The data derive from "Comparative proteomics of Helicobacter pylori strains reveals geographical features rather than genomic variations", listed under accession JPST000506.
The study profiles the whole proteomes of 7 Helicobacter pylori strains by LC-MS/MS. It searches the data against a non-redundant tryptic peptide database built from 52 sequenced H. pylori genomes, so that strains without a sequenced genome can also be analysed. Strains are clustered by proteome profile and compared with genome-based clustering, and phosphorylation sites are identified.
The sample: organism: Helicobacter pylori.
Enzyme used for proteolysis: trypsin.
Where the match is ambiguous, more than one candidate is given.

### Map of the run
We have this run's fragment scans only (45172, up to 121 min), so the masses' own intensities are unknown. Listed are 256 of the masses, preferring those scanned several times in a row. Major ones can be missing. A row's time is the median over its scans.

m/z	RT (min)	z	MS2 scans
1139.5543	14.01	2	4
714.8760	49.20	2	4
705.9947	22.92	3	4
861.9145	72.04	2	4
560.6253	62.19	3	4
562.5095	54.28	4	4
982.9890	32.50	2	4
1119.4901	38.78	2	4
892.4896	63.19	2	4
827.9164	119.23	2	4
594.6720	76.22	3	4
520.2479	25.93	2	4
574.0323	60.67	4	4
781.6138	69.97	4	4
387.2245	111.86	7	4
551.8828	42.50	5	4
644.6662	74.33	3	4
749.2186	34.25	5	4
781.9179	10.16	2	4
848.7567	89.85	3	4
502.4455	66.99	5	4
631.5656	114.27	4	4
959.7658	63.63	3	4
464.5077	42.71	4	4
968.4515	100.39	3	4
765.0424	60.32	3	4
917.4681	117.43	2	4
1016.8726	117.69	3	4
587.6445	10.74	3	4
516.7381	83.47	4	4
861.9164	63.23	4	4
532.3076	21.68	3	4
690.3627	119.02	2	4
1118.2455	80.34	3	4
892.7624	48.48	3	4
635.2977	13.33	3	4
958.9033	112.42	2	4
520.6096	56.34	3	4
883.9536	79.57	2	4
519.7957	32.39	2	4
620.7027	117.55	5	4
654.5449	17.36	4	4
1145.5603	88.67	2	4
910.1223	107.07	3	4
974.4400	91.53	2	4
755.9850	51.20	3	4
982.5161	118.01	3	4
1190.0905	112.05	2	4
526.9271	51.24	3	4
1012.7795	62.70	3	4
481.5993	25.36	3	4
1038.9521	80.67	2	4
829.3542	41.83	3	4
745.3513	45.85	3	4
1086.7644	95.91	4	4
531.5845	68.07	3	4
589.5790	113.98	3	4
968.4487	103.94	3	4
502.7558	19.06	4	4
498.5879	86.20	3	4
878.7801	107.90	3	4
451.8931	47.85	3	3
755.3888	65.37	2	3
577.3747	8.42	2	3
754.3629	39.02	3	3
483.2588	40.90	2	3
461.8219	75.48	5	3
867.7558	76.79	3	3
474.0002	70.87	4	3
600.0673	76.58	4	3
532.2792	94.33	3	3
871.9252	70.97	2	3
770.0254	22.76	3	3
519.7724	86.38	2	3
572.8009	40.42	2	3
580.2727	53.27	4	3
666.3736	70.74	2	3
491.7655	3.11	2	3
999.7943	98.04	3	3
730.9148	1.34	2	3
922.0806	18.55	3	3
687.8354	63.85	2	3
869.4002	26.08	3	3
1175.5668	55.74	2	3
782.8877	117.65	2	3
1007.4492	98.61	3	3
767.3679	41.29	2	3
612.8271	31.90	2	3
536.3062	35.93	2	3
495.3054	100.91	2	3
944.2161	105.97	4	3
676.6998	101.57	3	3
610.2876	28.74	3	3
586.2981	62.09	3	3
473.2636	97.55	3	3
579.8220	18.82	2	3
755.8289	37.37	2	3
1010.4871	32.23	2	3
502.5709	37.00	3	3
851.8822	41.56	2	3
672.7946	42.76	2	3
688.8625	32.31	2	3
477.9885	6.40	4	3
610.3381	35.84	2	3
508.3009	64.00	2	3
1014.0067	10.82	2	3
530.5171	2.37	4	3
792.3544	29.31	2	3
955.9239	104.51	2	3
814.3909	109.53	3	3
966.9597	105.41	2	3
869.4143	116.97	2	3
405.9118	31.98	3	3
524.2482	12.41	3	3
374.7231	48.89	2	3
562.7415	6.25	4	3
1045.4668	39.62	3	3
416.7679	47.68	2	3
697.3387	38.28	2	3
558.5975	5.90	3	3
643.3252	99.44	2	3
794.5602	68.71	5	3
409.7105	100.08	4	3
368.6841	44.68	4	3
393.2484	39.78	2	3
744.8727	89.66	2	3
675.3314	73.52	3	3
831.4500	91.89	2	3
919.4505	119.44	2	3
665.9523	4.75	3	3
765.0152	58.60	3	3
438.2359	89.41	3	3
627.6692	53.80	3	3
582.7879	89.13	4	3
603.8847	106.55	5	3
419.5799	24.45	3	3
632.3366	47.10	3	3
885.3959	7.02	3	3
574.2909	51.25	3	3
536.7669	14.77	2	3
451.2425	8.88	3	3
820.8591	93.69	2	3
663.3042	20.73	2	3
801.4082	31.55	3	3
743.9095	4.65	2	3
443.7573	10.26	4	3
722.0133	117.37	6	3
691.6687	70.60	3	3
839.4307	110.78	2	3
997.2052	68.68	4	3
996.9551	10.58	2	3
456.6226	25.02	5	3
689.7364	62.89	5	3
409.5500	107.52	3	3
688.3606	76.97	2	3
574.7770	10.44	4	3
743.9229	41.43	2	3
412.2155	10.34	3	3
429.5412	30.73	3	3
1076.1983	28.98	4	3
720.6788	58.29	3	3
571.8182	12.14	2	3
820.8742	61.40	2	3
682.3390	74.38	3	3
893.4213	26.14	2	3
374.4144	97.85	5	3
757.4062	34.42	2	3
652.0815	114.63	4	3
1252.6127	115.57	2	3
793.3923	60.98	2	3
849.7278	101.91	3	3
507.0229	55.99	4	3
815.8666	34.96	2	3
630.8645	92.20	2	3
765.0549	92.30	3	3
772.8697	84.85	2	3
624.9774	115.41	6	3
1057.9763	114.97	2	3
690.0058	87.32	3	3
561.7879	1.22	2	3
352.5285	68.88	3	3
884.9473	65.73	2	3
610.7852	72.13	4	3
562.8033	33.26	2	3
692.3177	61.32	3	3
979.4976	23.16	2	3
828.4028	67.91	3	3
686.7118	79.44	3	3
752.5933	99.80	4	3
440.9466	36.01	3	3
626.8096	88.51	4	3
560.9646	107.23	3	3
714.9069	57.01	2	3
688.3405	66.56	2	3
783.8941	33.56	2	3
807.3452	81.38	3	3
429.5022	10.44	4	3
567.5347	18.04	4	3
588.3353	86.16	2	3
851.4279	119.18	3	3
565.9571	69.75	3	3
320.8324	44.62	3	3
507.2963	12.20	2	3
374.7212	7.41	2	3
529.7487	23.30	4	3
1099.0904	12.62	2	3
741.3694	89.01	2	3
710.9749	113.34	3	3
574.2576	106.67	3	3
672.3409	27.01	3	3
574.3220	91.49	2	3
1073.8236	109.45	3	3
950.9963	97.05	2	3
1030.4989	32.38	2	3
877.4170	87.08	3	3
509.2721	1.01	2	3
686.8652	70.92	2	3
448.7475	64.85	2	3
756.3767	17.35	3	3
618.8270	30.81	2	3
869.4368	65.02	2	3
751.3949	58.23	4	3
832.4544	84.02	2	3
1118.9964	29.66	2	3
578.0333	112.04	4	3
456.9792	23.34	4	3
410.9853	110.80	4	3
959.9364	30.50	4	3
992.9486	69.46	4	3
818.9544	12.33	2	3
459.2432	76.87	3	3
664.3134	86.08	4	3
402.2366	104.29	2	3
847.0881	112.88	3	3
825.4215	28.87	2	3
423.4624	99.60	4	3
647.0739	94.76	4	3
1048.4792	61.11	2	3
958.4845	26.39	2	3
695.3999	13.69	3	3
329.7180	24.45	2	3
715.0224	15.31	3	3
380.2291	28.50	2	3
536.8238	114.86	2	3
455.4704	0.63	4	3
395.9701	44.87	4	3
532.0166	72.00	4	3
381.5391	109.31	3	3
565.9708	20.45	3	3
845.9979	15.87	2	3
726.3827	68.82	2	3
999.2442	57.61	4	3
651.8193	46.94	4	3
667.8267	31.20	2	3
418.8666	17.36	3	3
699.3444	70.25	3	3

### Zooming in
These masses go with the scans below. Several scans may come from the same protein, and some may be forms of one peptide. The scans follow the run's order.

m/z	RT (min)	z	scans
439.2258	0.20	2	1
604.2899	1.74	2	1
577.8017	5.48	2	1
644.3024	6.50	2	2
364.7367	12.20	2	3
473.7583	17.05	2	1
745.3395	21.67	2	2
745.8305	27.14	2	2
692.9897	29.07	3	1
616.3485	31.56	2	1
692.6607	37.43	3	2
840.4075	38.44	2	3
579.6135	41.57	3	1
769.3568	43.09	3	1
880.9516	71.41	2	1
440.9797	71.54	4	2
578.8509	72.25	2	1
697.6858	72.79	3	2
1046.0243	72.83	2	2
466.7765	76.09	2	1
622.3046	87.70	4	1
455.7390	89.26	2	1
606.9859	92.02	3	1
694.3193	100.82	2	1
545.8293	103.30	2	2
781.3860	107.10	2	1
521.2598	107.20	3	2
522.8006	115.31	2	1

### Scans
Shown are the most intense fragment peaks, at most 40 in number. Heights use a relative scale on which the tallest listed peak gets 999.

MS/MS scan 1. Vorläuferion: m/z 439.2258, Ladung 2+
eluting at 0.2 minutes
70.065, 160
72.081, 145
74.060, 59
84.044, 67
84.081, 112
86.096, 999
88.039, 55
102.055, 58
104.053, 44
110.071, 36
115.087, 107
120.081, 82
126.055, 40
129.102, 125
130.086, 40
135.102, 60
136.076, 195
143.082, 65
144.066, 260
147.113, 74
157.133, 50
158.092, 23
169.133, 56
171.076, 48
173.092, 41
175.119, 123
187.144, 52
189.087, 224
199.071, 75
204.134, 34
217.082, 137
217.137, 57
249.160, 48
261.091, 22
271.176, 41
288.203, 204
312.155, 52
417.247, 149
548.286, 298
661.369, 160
Proposed sequence: DTLMEIR
Reliability: confident
Next best: none close
Fragment matches:
74.060: immonium T
84.044: immonium E-H2O
86.096: immonium L/I
88.039: a1
102.055: immonium E
104.053: immonium M
158.092: y1-NH3
175.119: y1
189.087: a2
199.071: b2-H2O
217.082: b2
261.091: internal ME
271.176: y2-NH3
288.203: y2
312.155: b3-H2O
417.247: y3
548.286: y4
661.369: y5

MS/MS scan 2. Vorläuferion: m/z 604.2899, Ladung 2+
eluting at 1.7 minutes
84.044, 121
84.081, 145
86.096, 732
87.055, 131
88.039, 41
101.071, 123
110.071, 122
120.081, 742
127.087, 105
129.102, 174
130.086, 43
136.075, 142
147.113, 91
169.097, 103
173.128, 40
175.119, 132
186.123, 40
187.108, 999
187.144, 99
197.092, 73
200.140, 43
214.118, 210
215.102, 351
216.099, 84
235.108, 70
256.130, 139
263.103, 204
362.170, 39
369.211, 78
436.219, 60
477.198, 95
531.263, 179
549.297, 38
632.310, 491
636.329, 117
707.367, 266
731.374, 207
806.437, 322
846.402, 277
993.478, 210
Proposed sequence: DVFDVTNQNR
Reliability: confident
Next best: none close
Fragment matches:
84.044: immonium Q-NH3
87.055: immonium N
88.039: a1
101.071: immonium Q
120.081: immonium F
175.119: y1
187.108: a2
197.092: b2-H2O
215.102: b2
216.099: internal TN
235.108: internal FD-CO
263.103: internal FD
362.170: b3
477.198: b4
531.263: y4
632.310: y5
731.374: y6
846.402: y7
993.478: y8

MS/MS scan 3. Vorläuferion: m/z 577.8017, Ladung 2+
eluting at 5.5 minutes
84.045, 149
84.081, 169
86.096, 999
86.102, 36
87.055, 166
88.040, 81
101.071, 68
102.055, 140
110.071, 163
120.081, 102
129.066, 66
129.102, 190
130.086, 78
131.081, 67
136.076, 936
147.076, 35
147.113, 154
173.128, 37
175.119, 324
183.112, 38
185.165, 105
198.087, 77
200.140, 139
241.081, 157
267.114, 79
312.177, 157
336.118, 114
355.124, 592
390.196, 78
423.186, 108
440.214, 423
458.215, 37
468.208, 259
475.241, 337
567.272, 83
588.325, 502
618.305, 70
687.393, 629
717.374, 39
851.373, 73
Proposed sequence: (-17.03)-QENIVIYHR
Reliability: confident
Next best: none close
Fragment matches:
84.045: a1
86.096: immonium L/I
87.055: immonium N
101.071: immonium Q
102.055: immonium E
110.071: immonium H
136.076: immonium Y
175.119: y1
241.081: b2
312.177: y2
355.124: b3
440.214: a4
458.215: y3-NH3
468.208: b4
475.241: y3
567.272: b5
588.325: y4
687.393: y5

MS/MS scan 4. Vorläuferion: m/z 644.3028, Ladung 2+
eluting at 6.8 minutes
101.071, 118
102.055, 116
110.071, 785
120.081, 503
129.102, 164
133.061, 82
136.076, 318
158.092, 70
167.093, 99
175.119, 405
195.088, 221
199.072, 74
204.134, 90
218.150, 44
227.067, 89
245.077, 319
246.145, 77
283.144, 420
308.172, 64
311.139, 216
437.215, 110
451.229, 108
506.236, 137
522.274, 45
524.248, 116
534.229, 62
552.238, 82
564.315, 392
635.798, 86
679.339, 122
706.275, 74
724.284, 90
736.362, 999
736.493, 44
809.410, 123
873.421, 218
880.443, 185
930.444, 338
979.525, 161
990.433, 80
Proposed sequence: EDLGHGDLFER
Reliability: confident
Next best: none close
Fragment matches:
102.055: a1
110.071: immonium H
120.081: immonium F
158.092: y1-NH3
167.093: internal GH-CO
175.119: y1
195.088: internal GH
227.067: b2-H2O
245.077: b2
308.172: internal LGH
437.215: y7++
451.229: y3
524.248: a5
534.229: b5-H2O
552.238: b5
564.315: y4
679.339: y5
706.275: b7-H2O
724.284: b7
736.362: y6
873.421: y7
930.444: y8

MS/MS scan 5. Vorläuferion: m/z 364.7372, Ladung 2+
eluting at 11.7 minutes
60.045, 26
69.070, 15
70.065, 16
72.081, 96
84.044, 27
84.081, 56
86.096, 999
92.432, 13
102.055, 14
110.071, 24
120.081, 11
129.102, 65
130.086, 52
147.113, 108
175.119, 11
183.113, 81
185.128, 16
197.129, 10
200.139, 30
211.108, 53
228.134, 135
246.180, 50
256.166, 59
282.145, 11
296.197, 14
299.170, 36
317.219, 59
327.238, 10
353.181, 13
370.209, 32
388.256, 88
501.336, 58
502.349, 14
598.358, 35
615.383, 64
Proposed sequence: LNALGLK
Reliability: probable
Next best: LNALGIK (unlikely)
Mass alone cannot separate the I and L versions.
Fragment matches for the first candidate:
84.081: immonium K-NH3
86.096: immonium L/I
129.102: y1-H2O
130.086: y1-NH3
147.113: y1
185.128: internal AL
200.139: a2
211.108: b2-NH3
228.134: b2
282.145: b3-NH3
299.170: b3
317.219: y3
501.336: y5
598.358: y6-NH3
615.383: y6

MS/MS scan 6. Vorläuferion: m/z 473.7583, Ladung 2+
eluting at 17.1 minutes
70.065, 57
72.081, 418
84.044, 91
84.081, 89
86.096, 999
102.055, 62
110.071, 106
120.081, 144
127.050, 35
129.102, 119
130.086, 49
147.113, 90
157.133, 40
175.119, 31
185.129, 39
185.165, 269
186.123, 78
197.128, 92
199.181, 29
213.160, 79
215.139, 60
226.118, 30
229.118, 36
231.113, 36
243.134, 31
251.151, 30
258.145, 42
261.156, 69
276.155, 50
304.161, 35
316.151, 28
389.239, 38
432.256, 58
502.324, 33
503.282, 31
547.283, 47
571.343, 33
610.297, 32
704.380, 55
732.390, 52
Proposed sequence: ELSDLIEK
Reliability: probable
Next best: none close
Fragment matches:
84.044: immonium E-H2O
84.081: immonium K-NH3
86.096: immonium L/I
102.055: a1
129.102: y1-H2O
130.086: y1-NH3
147.113: y1
215.139: a2
229.118: internal DL
243.134: b2
258.145: y2-H2O
276.155: y2
316.151: internal LSD
389.239: y3
502.324: y4
704.380: y6

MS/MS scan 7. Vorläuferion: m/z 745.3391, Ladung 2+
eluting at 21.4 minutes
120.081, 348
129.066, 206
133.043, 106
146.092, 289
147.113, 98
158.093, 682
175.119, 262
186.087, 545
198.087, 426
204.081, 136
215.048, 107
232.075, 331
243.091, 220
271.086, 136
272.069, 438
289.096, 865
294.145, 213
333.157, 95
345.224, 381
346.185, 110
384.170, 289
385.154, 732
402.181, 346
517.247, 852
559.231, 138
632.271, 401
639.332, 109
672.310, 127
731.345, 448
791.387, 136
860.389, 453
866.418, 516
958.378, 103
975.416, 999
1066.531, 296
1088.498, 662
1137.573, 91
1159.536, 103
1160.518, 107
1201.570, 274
Proposed sequence: QC(+57.02)LIDEVDGNGNR
Reliability: confident
Next best: none close
Fragment matches:
133.043: immonium C(cam)
158.093: y1-NH3
175.119: y1
271.086: b2-H2O
272.069: b2-NH3
289.096: b2
346.185: y3
384.170: b3-H2O
385.154: b3-NH3
402.181: b3
517.247: y5
632.271: y6
672.310: y12-H2O++
731.345: y7
860.389: y8
958.378: y9-NH3
975.416: y9
1088.498: y10
1201.570: y11

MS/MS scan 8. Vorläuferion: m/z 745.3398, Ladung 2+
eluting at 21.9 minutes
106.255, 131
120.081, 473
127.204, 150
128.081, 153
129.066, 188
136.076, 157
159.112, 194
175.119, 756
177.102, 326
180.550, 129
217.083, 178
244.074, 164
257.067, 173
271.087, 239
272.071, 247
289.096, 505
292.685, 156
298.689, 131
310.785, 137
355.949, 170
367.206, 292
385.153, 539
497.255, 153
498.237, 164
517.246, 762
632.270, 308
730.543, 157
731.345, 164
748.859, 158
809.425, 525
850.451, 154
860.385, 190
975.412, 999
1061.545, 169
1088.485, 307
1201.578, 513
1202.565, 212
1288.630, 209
The same precursor as scan 7. Shared peaks include scan 7's y1, y5, y6, y7, y8, y9, y10 and y11.
Proposed sequence: QC(+57.02)LIDEVDGNGNR
Reliability: confident
Next best: none close
Fragment matches:
175.119: y1
271.087: b2-H2O
272.071: b2-NH3
289.096: b2
385.153: b3-NH3
497.255: b4-H2O
498.237: b4-NH3
517.246: y5
632.270: y6
731.345: y7
860.385: y8
975.412: y9
1088.485: y10
1201.578: y11

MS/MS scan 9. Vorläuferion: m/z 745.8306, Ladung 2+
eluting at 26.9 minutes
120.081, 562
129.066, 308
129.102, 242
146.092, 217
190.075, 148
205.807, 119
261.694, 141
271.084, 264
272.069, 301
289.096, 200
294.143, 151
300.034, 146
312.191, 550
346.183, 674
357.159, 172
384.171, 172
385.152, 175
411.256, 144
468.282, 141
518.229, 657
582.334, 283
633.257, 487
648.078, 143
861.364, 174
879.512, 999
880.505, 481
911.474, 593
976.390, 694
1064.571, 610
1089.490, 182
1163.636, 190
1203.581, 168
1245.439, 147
Relative to scan 8, the neutral mass is about 0.98 Da heavier. The peaks in common include scan 8's b2. Moved by the same mass: that scan's y5 to 518.229, y6 to 633.257, y8 to 861.364, y9 to 976.390, y10 to 1089.490.
Proposed sequence: QC(+57.02)LIDEVDGN(+0.98)GNR
Reliability: confident
Next best: none close
Fragment matches:
271.084: b2-H2O
272.069: b2-NH3
289.096: b2
346.183: y3
384.171: b3-H2O
385.152: b3-NH3
518.229: y5
633.257: y6
861.364: y8
976.390: y9
1089.490: y10

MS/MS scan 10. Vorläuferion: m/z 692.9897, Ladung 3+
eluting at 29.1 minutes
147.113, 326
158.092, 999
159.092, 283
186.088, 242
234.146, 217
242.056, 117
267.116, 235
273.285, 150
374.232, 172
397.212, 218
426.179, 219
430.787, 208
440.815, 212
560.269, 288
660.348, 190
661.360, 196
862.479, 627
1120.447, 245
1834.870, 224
Proposed sequence: NAFEEREEDNALVYYSK
Reliability: probable
Next best: none close
Fragment matches:
147.113: y1
158.092: a2
186.088: b2
234.146: y2
397.212: y3
560.269: y4
1120.447: b9

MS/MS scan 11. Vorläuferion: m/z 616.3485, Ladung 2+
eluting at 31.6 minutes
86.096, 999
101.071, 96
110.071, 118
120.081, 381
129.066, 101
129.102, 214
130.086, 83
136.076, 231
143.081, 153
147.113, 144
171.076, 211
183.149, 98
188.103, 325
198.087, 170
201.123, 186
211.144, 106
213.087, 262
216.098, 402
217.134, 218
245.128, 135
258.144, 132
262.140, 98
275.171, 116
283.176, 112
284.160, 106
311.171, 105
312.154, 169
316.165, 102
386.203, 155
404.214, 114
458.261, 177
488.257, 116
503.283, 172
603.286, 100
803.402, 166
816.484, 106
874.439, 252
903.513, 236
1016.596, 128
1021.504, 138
Proposed sequence: NTLSSIIVEQK
Reliability: confident
Next best: none close
Fragment matches:
86.096: immonium L/I
101.071: immonium Q
129.102: y1-H2O
130.086: y1-NH3
147.113: y1
188.103: a2
198.087: b2-H2O
201.123: internal LS
216.098: b2
258.144: y2-NH3
275.171: y2
311.171: b3-H2O
312.154: b3-NH3
386.203: y3-H2O
404.214: y3
503.283: y4
816.484: y7
903.513: y8
1016.596: y9

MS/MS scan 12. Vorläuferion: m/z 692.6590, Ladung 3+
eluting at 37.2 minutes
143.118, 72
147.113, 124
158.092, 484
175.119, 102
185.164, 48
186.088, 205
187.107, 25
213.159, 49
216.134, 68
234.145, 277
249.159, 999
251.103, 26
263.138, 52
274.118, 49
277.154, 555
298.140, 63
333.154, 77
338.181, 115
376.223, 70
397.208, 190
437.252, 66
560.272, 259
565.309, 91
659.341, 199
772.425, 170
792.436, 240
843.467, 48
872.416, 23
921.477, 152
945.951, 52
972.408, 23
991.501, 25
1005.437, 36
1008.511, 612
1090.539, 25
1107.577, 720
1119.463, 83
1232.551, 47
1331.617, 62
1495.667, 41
Proposed sequence: NAFEEREENNALVYYSK
Reliability: confident
Next best: none close
Fragment matches:
147.113: y1
158.092: a2
186.088: b2
216.134: y2-H2O
234.145: y2
333.154: b3
397.208: y3
560.272: y4
659.341: y5
772.425: y6
843.467: y7
872.416: y14++
945.951: y15++
1005.437: b8
1119.463: b9
Likely co-fragmented peptide: YIVSEVQQVYR, 2+, precursor 692.37. Ions: y1 175.119, b2 277.154, y2 338.181, b3 376.223, y3 437.252, y4 565.309, y6 792.436, y7 921.477, y8 1008.511, y9 1107.577

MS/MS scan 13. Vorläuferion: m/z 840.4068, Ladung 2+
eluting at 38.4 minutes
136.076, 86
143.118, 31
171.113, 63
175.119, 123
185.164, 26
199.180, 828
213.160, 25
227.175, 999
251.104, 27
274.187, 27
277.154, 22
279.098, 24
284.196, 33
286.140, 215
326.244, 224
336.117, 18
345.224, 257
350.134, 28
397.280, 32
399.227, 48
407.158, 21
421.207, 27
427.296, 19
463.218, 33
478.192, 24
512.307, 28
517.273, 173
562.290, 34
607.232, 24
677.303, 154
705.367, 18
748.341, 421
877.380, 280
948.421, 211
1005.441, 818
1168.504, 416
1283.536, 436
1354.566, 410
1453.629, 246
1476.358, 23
Proposed sequence: LIVADYGAEAC(+57.02)GDAVR
Reliability: confident
Next best: none close
Fragment matches:
136.076: immonium Y
143.118: internal VA-CO
171.113: internal VA
175.119: y1
185.164: internal IV-CO
199.180: a2
213.160: internal IV
227.175: b2
251.104: internal DY-CO
274.187: y2
279.098: internal DY
284.196: internal IVA
286.140: internal VAD
326.244: b3
336.117: internal DYG
345.224: y3
350.134: internal ADY
397.280: b4
407.158: internal ADYG
512.307: b5
517.273: y5
677.303: y6
748.341: y7
877.380: y8
948.421: y9
1005.441: y10
1168.504: y11
1283.536: y12
1354.566: y13
1453.629: y14

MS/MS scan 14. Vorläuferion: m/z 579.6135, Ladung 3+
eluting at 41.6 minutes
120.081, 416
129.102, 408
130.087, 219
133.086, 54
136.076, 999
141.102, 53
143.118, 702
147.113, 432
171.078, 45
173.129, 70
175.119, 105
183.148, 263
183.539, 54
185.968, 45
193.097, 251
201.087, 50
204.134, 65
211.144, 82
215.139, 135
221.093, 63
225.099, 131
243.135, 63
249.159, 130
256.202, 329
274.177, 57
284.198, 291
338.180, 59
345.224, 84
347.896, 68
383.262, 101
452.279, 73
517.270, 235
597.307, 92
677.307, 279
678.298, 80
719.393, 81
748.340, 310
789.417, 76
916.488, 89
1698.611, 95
Against scan 13, this peptide measures about 57.02 Da heavier. Recurring here: that scan's y1, y3, y5, y6 and y7. Moved by the same mass: scan 13's b2 to 284.198, b3 to 383.262.
Proposed sequence: (+57.02)-LIVADYGAEAC(+57.02)GDAVR
Reliability: likely
Next best: none close
Fragment matches:
136.076: immonium Y
143.118: a1
175.119: y1
193.097: internal YG-CO
201.087: internal AE
221.093: internal YG
256.202: a2
284.198: b2
345.224: y3
383.262: b3
517.270: y5
677.307: y6
748.340: y7
789.417: b7

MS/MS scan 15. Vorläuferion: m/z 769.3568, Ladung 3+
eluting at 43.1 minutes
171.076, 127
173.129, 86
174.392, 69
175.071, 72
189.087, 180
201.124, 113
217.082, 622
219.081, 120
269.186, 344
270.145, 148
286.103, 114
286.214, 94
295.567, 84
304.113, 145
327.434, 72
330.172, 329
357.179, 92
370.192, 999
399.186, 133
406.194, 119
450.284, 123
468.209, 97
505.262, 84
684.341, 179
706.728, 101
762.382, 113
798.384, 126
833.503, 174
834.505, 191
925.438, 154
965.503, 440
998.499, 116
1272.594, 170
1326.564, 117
Proposed sequence: TDLSSLSMAEDSASLNHSNAQK
Reliability: possible
Next best: none close
Fragment matches:
189.087: a2
217.082: b2
399.186: b4-H2O
684.341: y6
798.384: y7
998.499: y9

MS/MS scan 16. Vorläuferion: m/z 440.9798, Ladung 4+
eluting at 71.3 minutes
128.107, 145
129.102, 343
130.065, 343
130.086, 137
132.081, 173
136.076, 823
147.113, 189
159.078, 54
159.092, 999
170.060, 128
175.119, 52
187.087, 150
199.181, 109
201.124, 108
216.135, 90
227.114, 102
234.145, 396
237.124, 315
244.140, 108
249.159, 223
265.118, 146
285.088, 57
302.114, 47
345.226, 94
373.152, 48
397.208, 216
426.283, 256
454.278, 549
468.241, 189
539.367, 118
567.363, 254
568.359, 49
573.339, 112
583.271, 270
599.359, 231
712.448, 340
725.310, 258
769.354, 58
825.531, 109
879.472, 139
Proposed sequence: AKHDLVGSALWDAYSK
Reliability: probable
Next best: none close
Fragment matches:
129.102: y1-H2O
130.086: y1-NH3
136.076: immonium Y
147.113: y1
159.078: internal SA
159.092: immonium W
216.135: y2-H2O
234.145: y2
302.114: internal WD
373.152: internal WDA
397.208: y3
468.241: y4
583.271: y5
769.354: y6
879.472: b9

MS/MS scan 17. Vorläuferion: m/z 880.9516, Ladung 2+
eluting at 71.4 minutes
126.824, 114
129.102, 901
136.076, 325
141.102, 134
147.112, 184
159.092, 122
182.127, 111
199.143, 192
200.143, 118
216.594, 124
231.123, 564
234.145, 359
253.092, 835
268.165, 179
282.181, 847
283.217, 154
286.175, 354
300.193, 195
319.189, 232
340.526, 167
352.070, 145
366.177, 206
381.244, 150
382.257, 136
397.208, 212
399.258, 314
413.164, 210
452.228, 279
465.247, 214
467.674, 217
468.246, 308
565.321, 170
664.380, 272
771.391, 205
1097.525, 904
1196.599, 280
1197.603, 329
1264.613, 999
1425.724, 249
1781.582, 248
The same neutral mass as scan 16, at another charge and at about the same time. Shared peaks include scan 16's y1, y2, y3 and y4.
Proposed sequence: AKHDLVGSALWDAYSK
Reliability: confident
Next best: none close
Fragment matches:
129.102: y1-H2O
136.076: immonium Y
147.112: y1
159.092: immonium W
182.127: b2-H2O
200.143: b2
234.145: y2
319.189: b3-H2O
366.177: internal HDL
397.208: y3
452.228: b4
465.247: internal HDLV
468.246: y4
664.380: b6
1097.525: y10
1196.599: y11
1197.603: y11 isotope

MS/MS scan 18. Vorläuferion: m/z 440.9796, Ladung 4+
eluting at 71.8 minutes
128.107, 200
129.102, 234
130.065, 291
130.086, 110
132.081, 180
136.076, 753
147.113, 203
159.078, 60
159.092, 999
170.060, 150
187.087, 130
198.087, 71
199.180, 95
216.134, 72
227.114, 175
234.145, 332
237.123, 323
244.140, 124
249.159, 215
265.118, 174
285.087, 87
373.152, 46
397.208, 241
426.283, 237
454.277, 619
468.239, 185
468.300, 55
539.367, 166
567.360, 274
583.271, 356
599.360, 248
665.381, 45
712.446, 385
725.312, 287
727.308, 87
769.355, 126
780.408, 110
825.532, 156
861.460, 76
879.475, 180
Same neutral mass as scan 17, in a different charge state and at about the same time. The peaks in common include scan 17's y1, y2 and y3.
Proposed sequence: AKHDLVGSALWDAYSK
Reliability: probable
Next best: none close
Fragment matches:
129.102: y1-H2O
130.086: y1-NH3
136.076: immonium Y
147.113: y1
159.092: immonium W
216.134: y2-H2O
234.145: y2
373.152: internal WDA
397.208: y3
583.271: y5
769.355: y6
861.460: b9-H2O
879.475: b9

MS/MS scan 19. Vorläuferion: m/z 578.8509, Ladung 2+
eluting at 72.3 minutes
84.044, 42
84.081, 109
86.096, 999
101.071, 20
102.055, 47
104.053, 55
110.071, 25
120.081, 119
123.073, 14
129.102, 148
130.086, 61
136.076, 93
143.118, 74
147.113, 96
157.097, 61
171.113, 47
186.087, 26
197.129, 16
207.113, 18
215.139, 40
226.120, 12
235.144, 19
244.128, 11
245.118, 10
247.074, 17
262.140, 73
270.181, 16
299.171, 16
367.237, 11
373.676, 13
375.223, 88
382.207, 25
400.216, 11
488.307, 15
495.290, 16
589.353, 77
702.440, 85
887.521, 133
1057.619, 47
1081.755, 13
Proposed sequence: VGIGQITIIDK
Reliability: confident
Next best: none close
Fragment matches:
84.044: immonium Q-NH3
84.081: immonium K-NH3
86.096: immonium L/I
101.071: immonium Q
129.102: a2
130.086: y1-NH3
143.118: internal GI-CO
147.113: y1
157.097: b2
171.113: internal GI
186.087: internal GQ
197.129: internal IT-H2O
215.139: internal IT
244.128: y2-H2O
262.140: y2
270.181: b3
299.171: internal IGQ
375.223: y3
400.216: internal GQIT
488.307: y4
589.353: y5
702.440: y6
887.521: y8
1057.619: y10

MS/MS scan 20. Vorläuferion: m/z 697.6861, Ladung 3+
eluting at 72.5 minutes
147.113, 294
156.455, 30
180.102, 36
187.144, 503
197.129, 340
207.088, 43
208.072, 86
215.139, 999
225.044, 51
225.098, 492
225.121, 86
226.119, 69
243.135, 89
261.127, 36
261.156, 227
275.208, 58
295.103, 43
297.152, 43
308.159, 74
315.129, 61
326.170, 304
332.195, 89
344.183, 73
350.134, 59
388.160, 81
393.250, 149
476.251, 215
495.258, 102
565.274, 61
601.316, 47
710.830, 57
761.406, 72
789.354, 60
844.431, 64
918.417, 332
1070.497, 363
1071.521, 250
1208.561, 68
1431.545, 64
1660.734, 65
Proposed sequence: EITIEGQIHPESYVYANK
Reliability: probable
Next best: none close
Fragment matches:
147.113: y1
215.139: a2
225.121: b2-H2O
243.135: b2
261.156: y2
315.129: internal EGQ
326.170: b3-H2O
332.195: y3
344.183: b3
495.258: y4
844.431: y7

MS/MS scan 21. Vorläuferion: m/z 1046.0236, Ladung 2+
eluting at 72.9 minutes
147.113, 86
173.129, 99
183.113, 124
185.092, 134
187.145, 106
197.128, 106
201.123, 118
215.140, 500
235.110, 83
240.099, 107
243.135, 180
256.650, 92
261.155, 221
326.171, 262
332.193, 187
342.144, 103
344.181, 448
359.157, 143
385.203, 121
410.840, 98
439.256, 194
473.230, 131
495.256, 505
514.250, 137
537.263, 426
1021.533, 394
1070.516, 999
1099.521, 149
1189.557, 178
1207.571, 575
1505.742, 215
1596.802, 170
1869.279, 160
Same neutral mass as scan 20, in a different charge state and at about the same time. The peaks in common include scan 20's b2, b3, y1, y2, y3 and y4.
Proposed sequence: EITIEGQIHPESYVYANK
Reliability: confident
Next best: none close
Fragment matches:
147.113: y1
215.140: a2
235.110: internal YA
243.135: b2
261.155: y2
326.171: b3-H2O
332.193: y3
344.181: b3
439.256: b4-H2O
495.256: y4
1021.533: b9
1070.516: y9
1189.557: y10-H2O
1207.571: y10
1505.742: y13
1596.802: b14

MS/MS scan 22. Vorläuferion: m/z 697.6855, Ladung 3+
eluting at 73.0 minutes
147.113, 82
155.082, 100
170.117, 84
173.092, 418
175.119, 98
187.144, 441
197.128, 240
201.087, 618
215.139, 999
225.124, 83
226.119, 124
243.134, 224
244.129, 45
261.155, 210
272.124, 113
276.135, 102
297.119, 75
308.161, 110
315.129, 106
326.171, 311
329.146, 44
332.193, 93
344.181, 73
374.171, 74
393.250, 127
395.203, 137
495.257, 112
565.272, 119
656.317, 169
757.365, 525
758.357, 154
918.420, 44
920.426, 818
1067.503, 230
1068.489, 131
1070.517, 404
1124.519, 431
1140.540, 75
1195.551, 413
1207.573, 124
The same precursor as scan 20. Shared peaks include that scan's b2, b3, y1, y2, y3 and y4.
Proposed sequence: EITIEGQIHPESYVYANK
Reliability: probable
Next best: none close
Fragment matches:
147.113: y1
215.139: a2
225.124: b2-H2O
243.134: b2
244.129: y2-NH3
261.155: y2
297.119: internal EGQ-H2O
315.129: internal EGQ
326.171: b3-H2O
332.193: y3
344.181: b3
495.257: y4
1070.517: y9
1207.573: y10
Likely co-fragmented peptide: AEAGFYTNFGYR, 2+, precursor 698.32. Ions: y1 175.119, b2 201.087, b3 272.124, b4 329.146, y3 395.203, y5 656.317, y6 757.365, y7 920.426, y9 1124.519, y10 1195.551

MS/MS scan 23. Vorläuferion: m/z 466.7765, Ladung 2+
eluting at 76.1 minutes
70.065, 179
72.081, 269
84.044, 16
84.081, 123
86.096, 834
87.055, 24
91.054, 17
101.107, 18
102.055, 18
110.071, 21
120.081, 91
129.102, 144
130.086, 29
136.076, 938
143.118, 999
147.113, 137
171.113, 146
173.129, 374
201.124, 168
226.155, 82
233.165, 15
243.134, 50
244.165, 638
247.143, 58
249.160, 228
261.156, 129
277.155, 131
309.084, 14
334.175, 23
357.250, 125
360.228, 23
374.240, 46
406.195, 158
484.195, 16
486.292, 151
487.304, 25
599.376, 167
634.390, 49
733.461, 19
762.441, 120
Proposed sequence: GLYIELPK
Reliability: confident
Next best: none close
Fragment matches:
70.065: immonium P
84.044: immonium E-H2O
84.081: immonium K-NH3
86.096: immonium L/I
101.107: immonium K
102.055: immonium E
129.102: y1-H2O
130.086: y1-NH3
136.076: immonium Y
143.118: a2
147.113: y1
171.113: b2
226.155: y2-H2O
243.134: internal IE
244.165: y2
249.160: internal LY-CO
277.155: internal LY
334.175: b3
357.250: y3
406.195: internal YIE
486.292: y4
599.376: y5
762.441: y6

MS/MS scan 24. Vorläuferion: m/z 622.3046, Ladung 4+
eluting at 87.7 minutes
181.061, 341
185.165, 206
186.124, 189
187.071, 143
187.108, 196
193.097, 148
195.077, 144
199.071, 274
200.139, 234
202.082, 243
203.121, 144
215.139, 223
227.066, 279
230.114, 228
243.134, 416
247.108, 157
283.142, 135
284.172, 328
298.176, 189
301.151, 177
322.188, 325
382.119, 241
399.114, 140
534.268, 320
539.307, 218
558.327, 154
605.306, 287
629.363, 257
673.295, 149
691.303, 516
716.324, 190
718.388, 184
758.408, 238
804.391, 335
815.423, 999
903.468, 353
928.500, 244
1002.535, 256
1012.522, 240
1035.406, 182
Proposed sequence: VSNLSAMLSHNESVNVIYEDHK
Reliability: probable
Next best: none close
Fragment matches:
187.108: b2
283.142: b3-H2O
284.172: y2
301.151: b3
673.295: y5-H2O
691.303: y5
804.391: y6
903.468: b9
Likely co-fragmented peptide: LEVGQLAPDFR, 2+, precursor 622.84. Ions: b2 243.134, y2 322.188, y4 534.268, y5 605.306, y6 718.388, y9 1002.535

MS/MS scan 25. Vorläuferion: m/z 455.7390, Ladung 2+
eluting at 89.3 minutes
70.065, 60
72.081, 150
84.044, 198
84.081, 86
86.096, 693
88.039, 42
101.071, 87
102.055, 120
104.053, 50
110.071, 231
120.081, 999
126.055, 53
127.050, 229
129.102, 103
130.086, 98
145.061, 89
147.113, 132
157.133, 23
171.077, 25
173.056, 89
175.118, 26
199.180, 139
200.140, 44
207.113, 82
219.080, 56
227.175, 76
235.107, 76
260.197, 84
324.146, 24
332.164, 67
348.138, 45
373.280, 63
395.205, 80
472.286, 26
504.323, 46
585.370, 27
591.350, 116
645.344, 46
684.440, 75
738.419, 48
Proposed sequence: GDFSMLLK
Reliability: confident
Next best: none close
Fragment matches:
84.081: immonium K-NH3
86.096: immonium L/I
88.039: immonium D
104.053: immonium M
120.081: immonium F
129.102: y1-H2O
130.086: y1-NH3
145.061: a2
147.113: y1
173.056: b2
199.180: internal LL-CO
207.113: internal FS-CO
219.080: internal SM
227.175: internal LL
235.107: internal FS
260.197: y2
332.164: internal SML
373.280: y3
504.323: y4
591.350: y5
738.419: y6

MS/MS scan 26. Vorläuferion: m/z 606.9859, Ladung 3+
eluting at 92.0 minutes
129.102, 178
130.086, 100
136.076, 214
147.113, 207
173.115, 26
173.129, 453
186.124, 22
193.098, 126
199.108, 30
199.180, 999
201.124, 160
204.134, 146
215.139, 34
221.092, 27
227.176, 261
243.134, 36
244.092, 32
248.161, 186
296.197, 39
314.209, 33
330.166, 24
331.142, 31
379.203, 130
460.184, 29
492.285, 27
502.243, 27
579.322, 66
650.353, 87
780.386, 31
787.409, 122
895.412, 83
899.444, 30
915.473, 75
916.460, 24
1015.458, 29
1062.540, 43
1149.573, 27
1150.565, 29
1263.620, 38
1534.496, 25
Proposed sequence: LISIENSFQHASIMTK
Reliability: confident
Next best: none close
Fragment matches:
129.102: y1-H2O
130.086: y1-NH3
147.113: y1
173.129: internal IS-CO
199.180: a2
201.124: internal IS
215.139: internal IE-CO
227.176: b2
243.134: internal IE
244.092: internal EN
248.161: y2
296.197: b3-H2O
314.209: b3
330.166: internal SIE
379.203: y3
492.285: y4
579.322: y5
650.353: y6
787.409: y7
915.473: y8
1062.540: y9
1149.573: y10
1263.620: y11

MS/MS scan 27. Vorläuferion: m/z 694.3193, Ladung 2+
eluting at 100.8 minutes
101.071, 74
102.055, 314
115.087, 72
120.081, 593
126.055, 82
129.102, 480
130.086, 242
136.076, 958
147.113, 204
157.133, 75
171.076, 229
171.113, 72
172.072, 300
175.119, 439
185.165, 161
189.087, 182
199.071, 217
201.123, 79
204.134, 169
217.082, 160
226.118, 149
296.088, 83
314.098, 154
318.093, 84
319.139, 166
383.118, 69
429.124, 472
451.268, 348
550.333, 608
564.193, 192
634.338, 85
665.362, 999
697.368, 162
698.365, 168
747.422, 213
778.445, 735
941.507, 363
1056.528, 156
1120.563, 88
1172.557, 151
Proposed sequence: ESDDYIDVYIR
Reliability: confident
Next best: none close
Fragment matches:
102.055: a1
136.076: immonium Y
175.119: y1
189.087: a2
199.071: b2-H2O
217.082: b2
314.098: b3-H2O
318.093: internal SDD
429.124: b4-H2O
451.268: y3
550.333: y4
665.362: y5
778.445: y6
941.507: y7
1056.528: y8

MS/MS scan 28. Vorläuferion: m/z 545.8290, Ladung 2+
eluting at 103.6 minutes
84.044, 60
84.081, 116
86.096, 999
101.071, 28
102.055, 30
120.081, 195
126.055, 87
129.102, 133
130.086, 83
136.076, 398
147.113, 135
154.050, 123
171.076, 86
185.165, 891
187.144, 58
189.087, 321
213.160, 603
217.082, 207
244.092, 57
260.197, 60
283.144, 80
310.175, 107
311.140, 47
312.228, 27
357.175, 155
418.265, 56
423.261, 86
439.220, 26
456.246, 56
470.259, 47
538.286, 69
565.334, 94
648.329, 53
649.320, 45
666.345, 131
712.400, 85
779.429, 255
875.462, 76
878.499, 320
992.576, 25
Proposed sequence: VLVLQDLYK
Reliability: confident
Next best: none close
Fragment matches:
84.044: immonium Q-NH3
84.081: immonium K-NH3
86.096: immonium L/I
101.071: immonium Q
129.102: y1-H2O
130.086: y1-NH3
136.076: immonium Y
147.113: y1
185.165: a2
213.160: b2
244.092: internal QD
310.175: y2
312.228: b3
357.175: internal LQD
423.261: y3
456.246: internal VLQD
470.259: internal LQDL
538.286: y4
648.329: y5-H2O
649.320: y5-NH3
666.345: y5
779.429: y6
878.499: y7

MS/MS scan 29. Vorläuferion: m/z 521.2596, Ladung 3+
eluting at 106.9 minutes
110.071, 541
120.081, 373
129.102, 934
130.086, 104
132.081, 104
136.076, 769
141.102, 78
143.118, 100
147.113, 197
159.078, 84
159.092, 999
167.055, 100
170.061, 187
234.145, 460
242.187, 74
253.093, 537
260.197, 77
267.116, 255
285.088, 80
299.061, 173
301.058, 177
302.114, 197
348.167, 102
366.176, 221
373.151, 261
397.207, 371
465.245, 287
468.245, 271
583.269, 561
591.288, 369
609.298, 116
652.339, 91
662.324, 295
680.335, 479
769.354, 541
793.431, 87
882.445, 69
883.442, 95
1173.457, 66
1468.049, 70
Compared with scan 17, this peptide measures about 199.13 Da lighter. Shared peaks include scan 17's y1, y2, y3 and y4. Moved by the same mass: that scan's b4 to 253.093 (b2 here), b6 to 465.245 (b4 here).
Proposed sequence: HDLVGSALWDAYSK
Reliability: confident
Next best: none close
Fragment matches:
110.071: immonium H
129.102: y1-H2O
130.086: y1-NH3
136.076: immonium Y
147.113: y1
159.078: internal SA
159.092: immonium W
234.145: y2
253.093: b2
302.114: internal WD
348.167: b3-H2O
366.176: b3
373.151: internal WDA
397.207: y3
465.245: b4
468.245: y4
583.269: y5
591.288: b6-H2O
609.298: b6
652.339: a7
662.324: b7-H2O
680.335: b7
769.354: y6

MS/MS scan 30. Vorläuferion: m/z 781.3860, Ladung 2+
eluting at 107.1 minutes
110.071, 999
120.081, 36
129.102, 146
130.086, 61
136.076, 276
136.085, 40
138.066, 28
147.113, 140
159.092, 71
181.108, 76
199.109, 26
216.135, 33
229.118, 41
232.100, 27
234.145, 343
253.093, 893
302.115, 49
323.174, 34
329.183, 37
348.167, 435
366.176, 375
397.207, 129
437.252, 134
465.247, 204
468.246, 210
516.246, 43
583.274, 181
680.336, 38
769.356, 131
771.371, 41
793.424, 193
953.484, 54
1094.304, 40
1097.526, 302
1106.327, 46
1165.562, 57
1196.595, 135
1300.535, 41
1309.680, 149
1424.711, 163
Same neutral mass as scan 29, at another charge and at about the same time. The peaks in common include that scan's b4, b7, y1, y2, y3, y4, y5 and y6.
Proposed sequence: HDLVGSALWDAYSK
Reliability: confident
Next best: none close
Fragment matches:
110.071: immonium H
129.102: y1-H2O
130.086: y1-NH3
136.076: immonium Y
147.113: y1
159.092: immonium W
216.135: y2-H2O
229.118: internal DL
234.145: y2
253.093: b2
302.115: internal WD
329.183: internal GSAL
348.167: b3-H2O
366.176: b3
397.207: y3
437.252: a4
465.247: b4
468.246: y4
583.274: y5
680.336: b7
769.356: y6
793.424: b8
953.484: y8
1097.526: y10
1165.562: b11
1196.595: y11
1309.680: y12
1424.711: y13

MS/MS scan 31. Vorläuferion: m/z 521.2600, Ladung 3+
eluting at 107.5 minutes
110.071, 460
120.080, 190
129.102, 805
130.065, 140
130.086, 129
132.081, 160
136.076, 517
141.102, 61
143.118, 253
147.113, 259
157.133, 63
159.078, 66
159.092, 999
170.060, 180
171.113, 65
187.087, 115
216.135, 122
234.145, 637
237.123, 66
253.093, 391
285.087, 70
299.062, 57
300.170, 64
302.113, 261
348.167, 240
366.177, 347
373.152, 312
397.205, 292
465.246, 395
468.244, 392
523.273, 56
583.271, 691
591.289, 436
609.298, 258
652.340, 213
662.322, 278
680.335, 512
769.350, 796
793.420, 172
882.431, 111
Same neutral mass as scan 30, in a different charge state and at about the same time. Shared peaks include scan 30's b7, b8, y1, y2, y3, y4, y5 and y6.
Proposed sequence: HDLVGSALWDAYSK
Reliability: confident
Next best: none close
Fragment matches:
110.071: immonium H
129.102: y1-H2O
130.086: y1-NH3
136.076: immonium Y
147.113: y1
159.092: immonium W
216.135: y2-H2O
234.145: y2
253.093: b2
300.170: internal LW
302.113: internal WD
348.167: b3-H2O
366.177: b3
373.152: internal WDA
397.205: y3
465.246: b4
468.244: y4
583.271: y5
591.289: b6-H2O
609.298: b6
652.340: a7
662.322: b7-H2O
680.335: b7
769.350: y6
793.420: b8
882.431: y7

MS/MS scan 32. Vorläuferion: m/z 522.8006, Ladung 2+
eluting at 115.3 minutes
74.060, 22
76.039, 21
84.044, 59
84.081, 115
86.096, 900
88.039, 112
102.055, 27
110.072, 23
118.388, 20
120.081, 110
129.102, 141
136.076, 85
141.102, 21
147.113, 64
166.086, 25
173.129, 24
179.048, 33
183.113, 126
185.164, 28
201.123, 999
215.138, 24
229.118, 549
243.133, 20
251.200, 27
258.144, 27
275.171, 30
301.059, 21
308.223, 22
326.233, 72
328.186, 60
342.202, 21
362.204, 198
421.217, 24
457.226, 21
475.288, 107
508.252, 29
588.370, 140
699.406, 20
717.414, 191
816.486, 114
Proposed sequence: DLVEILSQK
Reliability: confident
Next best: none close
Fragment matches:
84.044: immonium E-H2O
84.081: immonium K-NH3
86.096: immonium L/I
88.039: a1
102.055: immonium E
129.102: y1-H2O
147.113: y1
201.123: a2
215.138: internal EI-CO
229.118: b2
243.133: internal EI
258.144: y2-NH3
275.171: y2
328.186: b3
342.202: internal LVE
362.204: y3
457.226: b4
475.288: y4
588.370: y5
699.406: y6-H2O
717.414: y6
816.486: y7

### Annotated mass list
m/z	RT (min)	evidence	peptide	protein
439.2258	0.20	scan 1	DTLMEIR	nadC
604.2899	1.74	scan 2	DVFDVTNQNR	moeB
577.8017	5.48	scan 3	(-17.03)-QENIVIYHR	DUF342 domain-containing protein (A0AAE7P6C7)
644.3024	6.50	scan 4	EDLGHGDLFER	nadC
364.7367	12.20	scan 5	LNALGLK	DUF342 domain-containing protein (A0AAE7P6C7)
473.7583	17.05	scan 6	ELSDLIEK	site-specific DNA-methyltransferase (adenine-specific) (A0AAD1DAA5)
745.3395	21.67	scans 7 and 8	QC(+57.02)LIDEVDGNGNR	DUF342 domain-containing protein (A0AAE7P6C7)
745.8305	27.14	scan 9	QC(+57.02)LIDEVDGN(+0.98)GNR	DUF342 domain-containing protein (A0AAE7P6C7)
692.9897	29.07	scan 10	NAFEEREEDNALVYYSK	DUF342 domain-containing protein (A0AAE7P6C7) (or a close relative)
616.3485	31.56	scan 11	NTLSSIIVEQK	Outer membrane efflux protein (A0AAD1G2Z6)
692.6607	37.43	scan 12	NAFEEREENNALVYYSK	DUF342 domain-containing protein (A0AAE7P6C7)
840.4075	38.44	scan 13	LIVADYGAEAC(+57.02)GDAVR	nifU
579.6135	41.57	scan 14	(+57.02)-LIVADYGAEAC(+57.02)GDAVR (uncertain)	nifU, if the peptide is right
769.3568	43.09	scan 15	TDLSSLSMAEDSASLNHSNAQK (uncertain)	a variant or close relative of Outer membrane efflux protein (A0AAD1G2Z6), if the peptide is right
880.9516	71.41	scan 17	AKHDLVGSALWDAYSK	nifU
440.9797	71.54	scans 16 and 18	AKHDLVGSALWDAYSK	nifU
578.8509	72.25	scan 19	VGIGQITIIDK	moeB
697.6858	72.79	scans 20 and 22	EITIEGQIHPESYVYANK	DUF342 domain-containing protein (A0AAE7P6C7)
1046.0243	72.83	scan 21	EITIEGQIHPESYVYANK	DUF342 domain-containing protein (A0AAE7P6C7)
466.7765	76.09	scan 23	GLYIELPK	DUF342 domain-containing protein (A0AAE7P6C7)
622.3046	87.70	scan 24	VSNLSAMLSHNESVNVIYEDHK	DUF342 domain-containing protein (A0AAE7P6C7)
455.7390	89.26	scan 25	GDFSMLLK	nadC
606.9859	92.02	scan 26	LISIENSFQHASIMTK	a variant or close relative of DUF342 domain-containing protein (A0AAE7P6C7)
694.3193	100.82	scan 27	ESDDYIDVYIR	nifU
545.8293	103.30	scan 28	VLVLQDLYK	moeB
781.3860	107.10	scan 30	HDLVGSALWDAYSK	nifU
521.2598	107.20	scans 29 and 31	HDLVGSALWDAYSK	nifU
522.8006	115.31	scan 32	DLVEILSQK	site-specific DNA-methyltransferase (adenine-specific) (A0AAD1DAA5)

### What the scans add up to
- Scans 1, 4 and 25: 3 peptides of Probable nicotinate-nucleotide pyrophosphorylase [carboxylating] (nadC, Q9ZJN2). These scans cover residues 13-23 and 74-88 of its 273 residues.
- Scans 2, 19 and 28: 3 peptides of ThiF family protein MoeB (moeB, A0A7G1HR67). These scans cover residues 46-66 and 78-86 of its 223 residues.
- Scans 3, 5, 7, 8, 9, 10, 12, 20, 21, 22, 23, 24 and 26: 9 peptides of DUF342 domain-containing protein (HG562_04470, A0AAE7P6C7) or of its close relatives.
- Scans 6 and 32: 2 peptides of site-specific DNA-methyltransferase (adenine-specific) (fokIM_2, A0AAD1DAA5). These scans cover residues 255-262 and 291-299 of its 333 residues.
- Scans 13, 16, 17, 18, 27, 29, 30 and 31: 4 peptides of Nitrogen fixation protein NifU (nifU, A0A1V3ABQ3). These scans cover residues 2-17, 44-59 and 280-290 of its 326 residues. Scan 14 may belong here too.